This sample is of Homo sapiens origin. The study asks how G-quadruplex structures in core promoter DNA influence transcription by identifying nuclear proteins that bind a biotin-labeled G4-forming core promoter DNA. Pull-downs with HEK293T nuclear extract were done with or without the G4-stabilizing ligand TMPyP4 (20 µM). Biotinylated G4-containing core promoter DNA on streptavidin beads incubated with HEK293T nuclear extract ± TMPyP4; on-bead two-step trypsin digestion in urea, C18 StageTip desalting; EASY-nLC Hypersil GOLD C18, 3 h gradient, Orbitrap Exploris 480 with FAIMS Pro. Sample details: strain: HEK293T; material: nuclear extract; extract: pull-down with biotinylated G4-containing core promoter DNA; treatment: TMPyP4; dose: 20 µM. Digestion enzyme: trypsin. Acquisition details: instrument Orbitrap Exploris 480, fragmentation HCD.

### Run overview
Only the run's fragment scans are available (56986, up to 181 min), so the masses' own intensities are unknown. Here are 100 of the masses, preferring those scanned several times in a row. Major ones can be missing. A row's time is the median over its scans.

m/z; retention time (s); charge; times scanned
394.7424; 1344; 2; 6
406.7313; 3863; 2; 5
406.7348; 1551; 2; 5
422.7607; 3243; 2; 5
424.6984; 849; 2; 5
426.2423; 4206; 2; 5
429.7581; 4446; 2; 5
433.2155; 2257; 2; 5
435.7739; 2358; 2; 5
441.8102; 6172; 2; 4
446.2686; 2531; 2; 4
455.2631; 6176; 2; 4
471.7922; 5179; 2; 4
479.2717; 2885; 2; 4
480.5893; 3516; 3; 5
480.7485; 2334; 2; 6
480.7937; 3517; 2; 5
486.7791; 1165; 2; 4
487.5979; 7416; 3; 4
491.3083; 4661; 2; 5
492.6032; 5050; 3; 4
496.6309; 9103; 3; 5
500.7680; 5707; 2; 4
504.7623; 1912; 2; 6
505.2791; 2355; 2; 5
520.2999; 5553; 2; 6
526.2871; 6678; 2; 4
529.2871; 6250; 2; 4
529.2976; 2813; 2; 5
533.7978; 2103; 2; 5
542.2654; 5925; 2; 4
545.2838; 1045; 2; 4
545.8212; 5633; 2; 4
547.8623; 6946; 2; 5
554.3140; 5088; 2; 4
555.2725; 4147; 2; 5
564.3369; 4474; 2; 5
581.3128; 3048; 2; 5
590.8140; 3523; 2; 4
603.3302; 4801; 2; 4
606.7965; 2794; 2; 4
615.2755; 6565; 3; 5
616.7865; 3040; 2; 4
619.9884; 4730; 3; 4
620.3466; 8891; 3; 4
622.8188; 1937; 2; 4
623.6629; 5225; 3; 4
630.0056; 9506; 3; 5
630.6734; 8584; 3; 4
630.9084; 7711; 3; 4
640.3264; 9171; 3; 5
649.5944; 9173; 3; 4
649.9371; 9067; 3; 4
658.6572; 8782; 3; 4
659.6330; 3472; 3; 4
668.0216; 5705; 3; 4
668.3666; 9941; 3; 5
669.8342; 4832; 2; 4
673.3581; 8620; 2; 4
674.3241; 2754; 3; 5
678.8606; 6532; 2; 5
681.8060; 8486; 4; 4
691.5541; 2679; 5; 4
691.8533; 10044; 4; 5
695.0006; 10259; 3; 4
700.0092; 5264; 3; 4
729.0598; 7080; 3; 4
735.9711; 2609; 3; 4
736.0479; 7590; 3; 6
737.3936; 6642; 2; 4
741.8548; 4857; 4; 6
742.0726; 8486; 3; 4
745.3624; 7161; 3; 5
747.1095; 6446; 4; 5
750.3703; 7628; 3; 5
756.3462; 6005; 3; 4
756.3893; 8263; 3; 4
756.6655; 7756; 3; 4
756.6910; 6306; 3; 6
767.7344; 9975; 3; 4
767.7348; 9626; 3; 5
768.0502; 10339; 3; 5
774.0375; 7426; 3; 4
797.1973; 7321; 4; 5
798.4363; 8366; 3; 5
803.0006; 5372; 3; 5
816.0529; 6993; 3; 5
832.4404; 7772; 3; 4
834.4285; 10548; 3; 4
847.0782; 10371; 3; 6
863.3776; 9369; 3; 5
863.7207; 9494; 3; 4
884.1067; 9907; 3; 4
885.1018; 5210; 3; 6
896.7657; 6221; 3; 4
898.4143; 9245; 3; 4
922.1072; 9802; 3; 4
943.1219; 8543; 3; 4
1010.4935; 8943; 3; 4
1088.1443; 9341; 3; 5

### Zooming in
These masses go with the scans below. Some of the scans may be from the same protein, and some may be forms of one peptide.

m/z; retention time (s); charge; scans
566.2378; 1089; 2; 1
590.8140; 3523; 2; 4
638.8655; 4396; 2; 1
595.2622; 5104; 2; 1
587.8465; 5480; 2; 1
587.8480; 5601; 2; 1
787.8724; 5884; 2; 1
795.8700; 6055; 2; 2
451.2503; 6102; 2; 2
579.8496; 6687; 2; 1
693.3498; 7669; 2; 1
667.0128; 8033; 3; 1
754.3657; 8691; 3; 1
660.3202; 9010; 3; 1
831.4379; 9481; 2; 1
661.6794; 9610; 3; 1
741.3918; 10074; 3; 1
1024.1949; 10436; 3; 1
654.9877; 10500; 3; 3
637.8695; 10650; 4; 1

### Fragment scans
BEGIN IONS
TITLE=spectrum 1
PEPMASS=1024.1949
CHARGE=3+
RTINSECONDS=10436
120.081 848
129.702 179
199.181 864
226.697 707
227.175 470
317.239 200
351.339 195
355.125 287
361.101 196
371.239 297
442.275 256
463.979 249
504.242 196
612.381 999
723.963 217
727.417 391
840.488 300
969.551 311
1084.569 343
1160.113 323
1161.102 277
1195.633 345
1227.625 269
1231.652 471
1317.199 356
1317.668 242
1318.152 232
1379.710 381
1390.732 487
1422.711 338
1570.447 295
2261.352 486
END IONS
Annotated peaks:
- 371.239: y3
- 442.275: y4
- 612.381: y6
- 727.417: y7
- 840.488: y8
- 969.551: y9
- 1084.569: y10
- 1231.652: y11
- 1227.625: y21²⁺
- 1422.711: y24²⁺
- 227.175: b2
- 1195.633: y21-CH4SO²⁺
- 199.181: a2
- 504.242: int(LFDQ)
- 120.081: imm(F)
Likeliest peptide: LLFDQAYQM(+15.99)RPSIIFFDEIDGLAPVR - 90%
Source protein: ATPase family AAA domain-containing protein 2 (ATAD2, Q6PL18)

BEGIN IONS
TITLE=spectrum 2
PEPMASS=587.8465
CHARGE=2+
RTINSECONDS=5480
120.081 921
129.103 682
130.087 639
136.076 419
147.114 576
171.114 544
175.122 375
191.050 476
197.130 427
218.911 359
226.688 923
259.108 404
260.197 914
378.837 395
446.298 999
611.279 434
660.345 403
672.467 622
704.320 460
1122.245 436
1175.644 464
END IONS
Annotated peaks:
- 147.114: y1
- 260.197: y2
- 446.298: y4
- 672.467: y6
- 171.114: b2
- 129.103: y1-H2O
- 130.087: y1-NH3
Likeliest peptide: LGANM(+15.99)LISVLK - 99%
Source protein: Methionyl-tRNA formyltransferase, mitochondrial (MTFMT, Q96DP5)

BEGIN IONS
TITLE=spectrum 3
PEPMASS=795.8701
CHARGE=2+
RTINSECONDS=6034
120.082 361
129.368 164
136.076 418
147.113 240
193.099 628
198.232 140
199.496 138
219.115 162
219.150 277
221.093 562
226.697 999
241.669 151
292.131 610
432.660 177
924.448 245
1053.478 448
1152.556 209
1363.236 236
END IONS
Annotated peaks:
- 147.113: y1
- 1053.478: y9
- 1152.556: y10
- 221.093: b2
- 292.131: b3
- 193.099: a2
- 219.115: int(AF)
- 120.082: imm(F)
- 136.076: imm(Y)
Likeliest peptide: GYAFVEFESEDVAK - 90%
Source protein: MKI67 FHA domain-interacting nucleolar phosphoprotein (NIFK, Q9BYG3)

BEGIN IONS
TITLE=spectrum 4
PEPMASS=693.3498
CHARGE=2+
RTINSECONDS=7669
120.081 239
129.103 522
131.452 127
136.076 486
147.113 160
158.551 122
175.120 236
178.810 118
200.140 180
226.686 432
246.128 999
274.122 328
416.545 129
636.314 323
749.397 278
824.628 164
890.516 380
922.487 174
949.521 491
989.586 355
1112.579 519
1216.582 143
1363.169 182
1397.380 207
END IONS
Annotated peaks:
- 175.120: y1
- 636.314: y5
- 749.397: y6
- 949.521: y8
- 1112.579: y9
- 274.122: b2
- 246.128: a2
- 120.081: imm(F)
- 136.076: imm(Y)
Likeliest peptide: C(+57.02)LYSLINEAFR - 99%
Source protein: Peroxisomal bifunctional enzyme (EHHADH, Q08426)

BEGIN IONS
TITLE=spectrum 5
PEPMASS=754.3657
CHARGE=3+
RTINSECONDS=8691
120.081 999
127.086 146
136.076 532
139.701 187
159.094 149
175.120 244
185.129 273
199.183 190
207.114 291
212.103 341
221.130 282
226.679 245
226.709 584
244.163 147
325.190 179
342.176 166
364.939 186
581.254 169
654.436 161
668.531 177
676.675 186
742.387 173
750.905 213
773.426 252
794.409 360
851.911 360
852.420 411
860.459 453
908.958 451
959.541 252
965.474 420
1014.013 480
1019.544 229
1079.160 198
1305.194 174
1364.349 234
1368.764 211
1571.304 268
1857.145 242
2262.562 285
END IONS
Annotated peaks:
- 175.120: y1
- 773.426: y8
- 860.459: y9
- 851.911: y16²⁺
- 965.474: y18²⁺
- 207.114: a2
- 325.190: int(PNL)
- 120.081: imm(F)
- 136.076: imm(Y)
- 159.094: imm(W)
- 852.420: y16²⁺ isotope
Likeliest peptide: FSPNLDSYGWLVSGGQSGLVR with a sodium ion in place of a proton (+21.982 Da) (unlocalised) - 40%
Source protein: General transcription factor 3C polypeptide 2 (GTF3C2, Q8WUA4), if the peptide is right

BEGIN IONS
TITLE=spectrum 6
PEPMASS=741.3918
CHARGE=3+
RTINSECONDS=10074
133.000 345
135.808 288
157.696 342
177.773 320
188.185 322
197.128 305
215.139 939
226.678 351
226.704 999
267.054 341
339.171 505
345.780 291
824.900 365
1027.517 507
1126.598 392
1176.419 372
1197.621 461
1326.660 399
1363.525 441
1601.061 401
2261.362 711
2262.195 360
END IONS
Annotated peaks:
- 1027.517: y8
- 1126.598: y9
- 1197.621: y10
- 1326.660: y11
- 339.171: b4-H2O
- 215.139: a2
Likeliest peptide: ELGGVDLVIEAVFEEM(+15.99)SLKK - 60%
Source protein: Peroxisomal bifunctional enzyme (EHHADH, Q08426), if the peptide is right

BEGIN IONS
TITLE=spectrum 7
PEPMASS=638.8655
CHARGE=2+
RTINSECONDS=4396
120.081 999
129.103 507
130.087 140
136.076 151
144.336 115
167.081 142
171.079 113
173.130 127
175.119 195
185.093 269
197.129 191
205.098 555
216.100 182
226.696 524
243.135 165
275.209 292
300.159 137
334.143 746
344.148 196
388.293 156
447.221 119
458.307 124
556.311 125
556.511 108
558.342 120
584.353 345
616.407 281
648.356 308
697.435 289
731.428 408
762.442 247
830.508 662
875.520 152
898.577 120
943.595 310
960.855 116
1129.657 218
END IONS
Annotated peaks:
- 275.209: y2
- 388.293: y3
- 616.407: y5
- 731.428: y6
- 830.508: y7
- 943.595: y8
- 1129.657: y10
- 205.098: b2
- 334.143: b3
- 447.221: b4
- 129.103: y1-H2O
- 130.087: y1-NH3
- 556.311: y10-H2O²⁺
- 243.135: int(EI)
- 300.159: int(GEI)
- 344.148: int(DID)
- 120.081: imm(F)
Likeliest peptide: FGEIVDIDIKK - 90%
Source protein: Msx2-interacting protein (SPEN, Q96T58)

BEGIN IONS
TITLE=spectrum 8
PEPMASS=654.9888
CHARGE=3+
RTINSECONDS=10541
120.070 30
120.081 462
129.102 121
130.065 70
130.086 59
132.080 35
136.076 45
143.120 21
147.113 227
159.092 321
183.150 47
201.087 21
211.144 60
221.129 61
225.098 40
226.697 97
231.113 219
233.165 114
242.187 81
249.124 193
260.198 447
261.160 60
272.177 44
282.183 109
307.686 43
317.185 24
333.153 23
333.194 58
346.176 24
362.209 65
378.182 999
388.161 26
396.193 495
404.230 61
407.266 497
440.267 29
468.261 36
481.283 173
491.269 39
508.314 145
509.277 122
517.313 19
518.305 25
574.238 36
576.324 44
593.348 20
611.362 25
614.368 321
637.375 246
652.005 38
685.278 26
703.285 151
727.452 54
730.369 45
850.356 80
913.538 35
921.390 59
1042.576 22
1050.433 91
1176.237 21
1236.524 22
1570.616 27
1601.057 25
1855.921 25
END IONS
Annotated peaks:
- 147.113: y1
- 333.194: y2
- 404.230: y3
- 517.313: y4
- 614.368: y5
- 307.686: y5²⁺
- 727.452: y6
- 913.538: y7
- 1042.576: y8
- 225.098: b2
- 388.161: b3
- 574.238: b4
- 703.285: b5
- 850.356: b6
- 921.390: b7
- 1050.433: b8
- 1236.524: b9
- 129.102: y1-H2O
- 130.086: y1-NH3
- 685.278: b5-H2O
- 282.183: int(PLA)
- 468.261: int(PLAW)
- 120.081: imm(F)
- 136.076: imm(Y)
- 159.092: imm(W)
Likeliest peptide: HSYWEFAEWIPLAWK - 99%
Source protein: General transcription factor 3C polypeptide 2 (GTF3C2, Q8WUA4)

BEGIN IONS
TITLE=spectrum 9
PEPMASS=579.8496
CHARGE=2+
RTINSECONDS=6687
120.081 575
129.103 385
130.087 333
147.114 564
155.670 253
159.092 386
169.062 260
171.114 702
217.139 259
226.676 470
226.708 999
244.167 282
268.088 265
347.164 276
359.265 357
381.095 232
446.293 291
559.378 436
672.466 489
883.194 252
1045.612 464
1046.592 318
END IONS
Compared with scan 2, this peptide measures about 15.99 Da lighter. The peaks in common include scan 2's b2, y1, y4 and y6.
Annotated peaks:
- 147.114: y1
- 359.265: y3
- 446.293: y4
- 559.378: y5
- 672.466: y6
- 1045.612: y10
- 171.114: b2
- 129.103: y1-H2O
- 130.087: y1-NH3
Likeliest peptide: LGANMLISVLK - 99%
Source protein: Methionyl-tRNA formyltransferase, mitochondrial (MTFMT, Q96DP5)

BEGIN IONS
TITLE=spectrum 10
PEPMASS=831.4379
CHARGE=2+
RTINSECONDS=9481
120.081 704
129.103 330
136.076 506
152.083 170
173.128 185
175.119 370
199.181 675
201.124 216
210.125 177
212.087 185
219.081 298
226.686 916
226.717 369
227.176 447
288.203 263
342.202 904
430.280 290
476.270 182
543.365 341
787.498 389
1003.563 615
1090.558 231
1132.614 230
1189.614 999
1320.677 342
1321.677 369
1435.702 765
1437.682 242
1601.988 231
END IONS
Annotated peaks:
- 175.119: y1
- 288.203: y2
- 430.280: y4
- 543.365: y5
- 787.498: y7
- 1003.563: y9
- 1132.614: y10
- 1189.614: y11
- 1320.677: y12
- 1435.702: y13
- 227.176: b2
- 342.202: b3
- 199.181: a2
- 1321.677: y12 isotope
Likeliest peptide: LLDMGETDLMLAALR - 90%
Source protein: Protein unc-45 homolog A (UNC45A, Q9H3U1)

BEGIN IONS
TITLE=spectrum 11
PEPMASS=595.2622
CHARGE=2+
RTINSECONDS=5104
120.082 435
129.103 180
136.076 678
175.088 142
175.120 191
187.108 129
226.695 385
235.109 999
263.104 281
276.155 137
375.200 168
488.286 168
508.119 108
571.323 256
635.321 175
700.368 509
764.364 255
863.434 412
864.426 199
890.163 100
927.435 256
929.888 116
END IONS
Annotated peaks:
- 175.120: y1
- 375.200: y3
- 488.286: y4
- 635.321: y5
- 764.364: y6
- 927.435: y7
- 263.104: b2
- 571.323: y5-CH4SO
- 700.368: y6-CH4SO
- 863.434: y7-CH4SO
- 235.109: a2
- 120.082: imm(F)
- 136.076: imm(Y)
Likeliest peptide: DFYEM(+15.99)LAER - 99%
Source protein: Msx2-interacting protein (SPEN, Q96T58)

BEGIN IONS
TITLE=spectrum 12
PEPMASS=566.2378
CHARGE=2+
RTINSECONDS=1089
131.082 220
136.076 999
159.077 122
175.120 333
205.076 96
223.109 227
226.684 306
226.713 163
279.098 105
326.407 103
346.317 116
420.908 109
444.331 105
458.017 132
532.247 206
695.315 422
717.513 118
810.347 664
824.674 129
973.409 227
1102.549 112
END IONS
Annotated peaks:
- 175.120: y1
- 532.247: y4
- 695.315: y5
- 810.347: y6
- 973.409: y7
- 159.077: b2
- 131.082: a2
- 279.098: int(YD)
- 136.076: imm(Y)
Likeliest peptide: ASYDYNQDR - 99%
Source protein: Msx2-interacting protein (SPEN, Q96T58)

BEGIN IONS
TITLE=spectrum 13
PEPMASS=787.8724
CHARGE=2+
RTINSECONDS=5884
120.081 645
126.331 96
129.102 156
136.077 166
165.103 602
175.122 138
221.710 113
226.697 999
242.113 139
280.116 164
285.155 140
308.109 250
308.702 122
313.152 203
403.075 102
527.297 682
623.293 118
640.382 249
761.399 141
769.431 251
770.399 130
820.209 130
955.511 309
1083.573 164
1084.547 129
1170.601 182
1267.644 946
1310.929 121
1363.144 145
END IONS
Annotated peaks:
- 175.122: y1
- 527.297: y5
- 640.382: y6
- 769.431: y7
- 955.511: y8
- 1083.573: y10
- 1170.601: y11
- 1267.644: y12
- 308.109: b2
- 280.116: a2
- 313.152: int(PSGA)
- 120.081: imm(F)
Likeliest peptide: FC(+57.02)PSGAWELPGTPR - 99%
Source protein: General transcription factor 3C polypeptide 2 (GTF3C2, Q8WUA4)

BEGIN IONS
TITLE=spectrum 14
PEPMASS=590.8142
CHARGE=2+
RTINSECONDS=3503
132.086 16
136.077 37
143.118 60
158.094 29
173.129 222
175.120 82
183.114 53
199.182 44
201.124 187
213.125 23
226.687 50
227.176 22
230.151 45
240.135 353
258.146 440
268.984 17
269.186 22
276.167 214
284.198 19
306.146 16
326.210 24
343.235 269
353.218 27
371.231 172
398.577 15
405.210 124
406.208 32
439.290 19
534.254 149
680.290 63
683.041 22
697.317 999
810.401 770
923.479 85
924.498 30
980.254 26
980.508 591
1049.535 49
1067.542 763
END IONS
Annotated peaks:
- 175.120: y1
- 276.167: y2
- 405.210: y3
- 534.254: y4
- 697.317: y5
- 810.401: y6
- 923.479: y7
- 980.508: y8
- 1067.542: y9
- 201.124: b2
- 258.146: b3
- 371.231: b4
- 158.094: y1-NH3
- 680.290: y5-NH3
- 1049.535: y9-H2O
- 183.114: b2-H2O
- 240.135: b3-H2O
- 353.218: b4-H2O
- 173.129: a2
- 230.151: a3
- 343.235: a4
- 199.182: int(LI-CO)
- 227.176: int(LI)
- 284.198: int(GLI)
- 136.077: imm(Y)
Likeliest peptide: ISGLIYEETR - 99%
Source protein: Histone H4 (H4C1, P62805)

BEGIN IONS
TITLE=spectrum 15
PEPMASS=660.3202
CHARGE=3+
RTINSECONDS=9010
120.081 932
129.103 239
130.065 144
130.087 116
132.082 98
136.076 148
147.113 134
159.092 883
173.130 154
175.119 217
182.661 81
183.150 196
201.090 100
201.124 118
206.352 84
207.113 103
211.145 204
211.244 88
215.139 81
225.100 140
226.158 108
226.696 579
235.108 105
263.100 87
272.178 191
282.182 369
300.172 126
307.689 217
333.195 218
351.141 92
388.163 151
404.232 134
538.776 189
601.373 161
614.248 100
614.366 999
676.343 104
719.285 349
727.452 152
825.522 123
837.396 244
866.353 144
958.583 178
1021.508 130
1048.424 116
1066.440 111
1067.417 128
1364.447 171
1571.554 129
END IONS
Relative to scan 8, this peptide measures about 15.99 Da heavier. The peaks in common include that scan's b2, b3, y1, y2, y3, y5, y5²⁺ and y6. Moved by the same mass: that scan's b5 to 719.285, b6 to 866.353, b8 to 1066.440.
Annotated peaks:
- 147.113: y1
- 333.195: y2
- 404.232: y3
- 614.366: y5
- 307.689: y5²⁺
- 727.452: y6
- 225.100: b2
- 388.163: b3
- 719.285: b5
- 866.353: b6
- 1066.440: b8
- 129.103: y1-H2O
- 130.087: y1-NH3
- 351.141: b5-H2O²⁺
- 1048.424: b8-H2O
- 183.150: int(IP-CO)
- 201.090: int(AE)
- 211.145: int(IP)
- 272.178: int(WI-CO)
- 282.182: int(PLA)
- 300.172: int(WI)
- 120.081: imm(F)
- 136.076: imm(Y)
- 159.092: imm(W)
Likeliest peptide: HSYW(+15.99)EFAEWIPLAWK - 75%
Source protein: General transcription factor 3C polypeptide 2 (GTF3C2, Q8WUA4), if the peptide is right

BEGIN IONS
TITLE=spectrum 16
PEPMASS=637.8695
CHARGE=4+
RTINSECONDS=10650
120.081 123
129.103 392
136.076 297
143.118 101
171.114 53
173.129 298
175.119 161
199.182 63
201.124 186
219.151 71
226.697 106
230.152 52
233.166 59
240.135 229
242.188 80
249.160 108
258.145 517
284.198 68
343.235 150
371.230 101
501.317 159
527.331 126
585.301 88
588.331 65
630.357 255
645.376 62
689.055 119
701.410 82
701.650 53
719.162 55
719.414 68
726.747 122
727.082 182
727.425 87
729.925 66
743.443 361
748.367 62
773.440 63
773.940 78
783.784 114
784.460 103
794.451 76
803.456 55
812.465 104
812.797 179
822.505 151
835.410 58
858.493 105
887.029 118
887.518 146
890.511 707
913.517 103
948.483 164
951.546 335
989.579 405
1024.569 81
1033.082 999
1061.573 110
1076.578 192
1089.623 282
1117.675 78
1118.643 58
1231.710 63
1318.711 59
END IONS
Relative to scan 14, the neutral mass is about 1367.84 Da heavier. Recurring here: that scan's b2, b3, b4 and y1.
Annotated peaks:
- 175.119: y1
- 501.317: y4
- 630.357: y5
- 743.443: y6
- 890.511: y7
- 989.579: y8
- 1117.675: y9
- 822.505: y14²⁺
- 887.029: y15²⁺
- 951.546: y16²⁺
- 1033.082: y17²⁺
- 689.055: y17³⁺
- 1089.623: y18²⁺
- 726.747: y18³⁺
- 812.465: y21³⁺
- 201.124: b2
- 258.145: b3
- 371.230: b4
- 1318.711: b12
- 1024.569: b18²⁺
- 240.135: b3-H2O
- 173.129: a2
- 230.152: a3
- 343.235: a4
- 143.118: int(GL-CO)
- 171.114: int(GL)
- 242.188: int(LK)
- 284.198: int(GLI)
- 120.081: imm(F)
- 136.076: imm(Y)
- 727.082: y18³⁺ isotope
- 812.797: y21³⁺ isotope
Likeliest peptide: ISGLIYEETRGVLKVFLENVIR - 99%
Source protein: Histone H4 (H4C1, P62805)

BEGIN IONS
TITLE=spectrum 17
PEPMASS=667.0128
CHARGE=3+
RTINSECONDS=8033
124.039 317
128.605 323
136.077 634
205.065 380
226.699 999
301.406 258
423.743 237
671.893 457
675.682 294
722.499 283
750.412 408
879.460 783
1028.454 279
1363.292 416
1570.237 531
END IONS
Annotated peaks:
- 750.412: y7
- 879.460: y8
- 205.065: b2
- 136.077: imm(Y)
Likeliest peptide: GM(+15.99)ALVLYNEIEYAQAAVK - 60%
Source protein: Msx2-interacting protein (SPEN, Q96T58), if the peptide is right

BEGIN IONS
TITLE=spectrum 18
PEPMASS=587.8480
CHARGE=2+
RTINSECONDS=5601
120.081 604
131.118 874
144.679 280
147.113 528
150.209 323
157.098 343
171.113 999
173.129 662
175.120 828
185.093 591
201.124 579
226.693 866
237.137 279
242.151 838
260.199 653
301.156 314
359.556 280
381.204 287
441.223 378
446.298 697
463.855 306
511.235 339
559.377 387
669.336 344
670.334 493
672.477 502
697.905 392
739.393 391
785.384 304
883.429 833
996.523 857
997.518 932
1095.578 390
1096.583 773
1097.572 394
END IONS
Same precursor as scan 2, but 2 min later. Shared peaks include scan 2's b2, y1, y2, y4 and y6.
Annotated peaks:
- 147.113: y1
- 260.199: y2
- 446.298: y4
- 559.377: y5
- 672.477: y6
- 171.113: b2
- 242.151: b3
Likeliest peptide: LGANM(+15.99)LISVLK - 99%
Source protein: Methionyl-tRNA formyltransferase, mitochondrial (MTFMT, Q96DP5)

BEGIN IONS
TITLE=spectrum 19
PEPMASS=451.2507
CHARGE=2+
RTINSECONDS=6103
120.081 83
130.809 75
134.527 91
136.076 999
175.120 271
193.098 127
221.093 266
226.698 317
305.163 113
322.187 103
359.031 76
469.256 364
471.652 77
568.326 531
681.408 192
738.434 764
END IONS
Annotated peaks:
- 175.120: y1
- 322.187: y2
- 469.256: y3
- 568.326: y4
- 681.408: y5
- 738.434: y6
- 221.093: b2
- 305.163: y2-NH3
- 193.098: a2
- 120.081: imm(F)
- 136.076: imm(Y)
Likeliest peptide: YGLVFFR - 99%
Source protein: Msx2-interacting protein (SPEN, Q96T58)

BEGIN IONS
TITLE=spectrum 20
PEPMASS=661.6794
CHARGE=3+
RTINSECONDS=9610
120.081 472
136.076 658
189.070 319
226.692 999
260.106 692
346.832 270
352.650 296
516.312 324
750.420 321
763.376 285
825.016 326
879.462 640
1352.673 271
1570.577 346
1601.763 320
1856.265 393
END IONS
Annotated peaks:
- 516.312: y5
- 750.420: y7
- 879.462: y8
- 189.070: b2
- 260.106: b3
- 136.076: imm(Y)
Likeliest peptide: GMALVLYNEIEYAQAAVK - 90%
Source protein: Msx2-interacting protein (SPEN, Q96T58)

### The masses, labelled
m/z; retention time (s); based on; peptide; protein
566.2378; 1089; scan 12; ASYDYNQDR; SPEN
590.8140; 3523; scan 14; ISGLIYEETR; H4C1
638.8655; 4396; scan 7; FGEIVDIDIKK; SPEN
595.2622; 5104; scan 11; DFYEM(+15.99)LAER; SPEN
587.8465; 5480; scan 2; LGANM(+15.99)LISVLK; MTFMT
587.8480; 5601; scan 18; LGANM(+15.99)LISVLK; MTFMT
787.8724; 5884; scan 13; FC(+57.02)PSGAWELPGTPR; GTF3C2
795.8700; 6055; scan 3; GYAFVEFESEDVAK; NIFK
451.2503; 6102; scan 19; YGLVFFR; SPEN
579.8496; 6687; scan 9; LGANMLISVLK; MTFMT
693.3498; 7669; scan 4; C(+57.02)LYSLINEAFR; EHHADH
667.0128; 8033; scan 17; GM(+15.99)ALVLYNEIEYAQAAVK (uncertain); SPEN, if the peptide is right
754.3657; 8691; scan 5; FSPNLDSYGWLVSGGQSGLVR and a sodium ion in place of a proton (+21.982 Da), position not fixed by the fragments (only a guess); GTF3C2, if the peptide is right
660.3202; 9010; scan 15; HSYW(+15.99)EFAEWIPLAWK (uncertain); GTF3C2, if the peptide is right
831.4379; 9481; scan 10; LLDMGETDLMLAALR; UNC45A
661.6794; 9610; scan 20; GMALVLYNEIEYAQAAVK; SPEN
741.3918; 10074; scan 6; ELGGVDLVIEAVFEEM(+15.99)SLKK (uncertain); EHHADH, if the peptide is right
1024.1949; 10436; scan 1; LLFDQAYQM(+15.99)RPSIIFFDEIDGLAPVR; ATAD2
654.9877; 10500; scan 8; HSYWEFAEWIPLAWK; GTF3C2
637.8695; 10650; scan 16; ISGLIYEETRGVLKVFLENVIR; H4C1

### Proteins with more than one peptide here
- Scans 7, 11, 12, 19 and 20: 5 peptides of Msx2-interacting protein (SPEN, Q96T58). These scans cover residues 378-384, 461-471, 553-570, 608-616 and 622-630 of its 3664 residues. Scan 17 may belong here too.
- Scans 8 and 13: 2 peptides of General transcription factor 3C polypeptide 2 (GTF3C2, Q8WUA4). These scans cover residues 322-336 and 475-488 of its 911 residues. Scans 5 and 15 may belong here too.
- Scans 14 and 16: 2 peptides of Histone H4 (H4C1, P62805). These scans cover residues 47-68 of its 103 residues.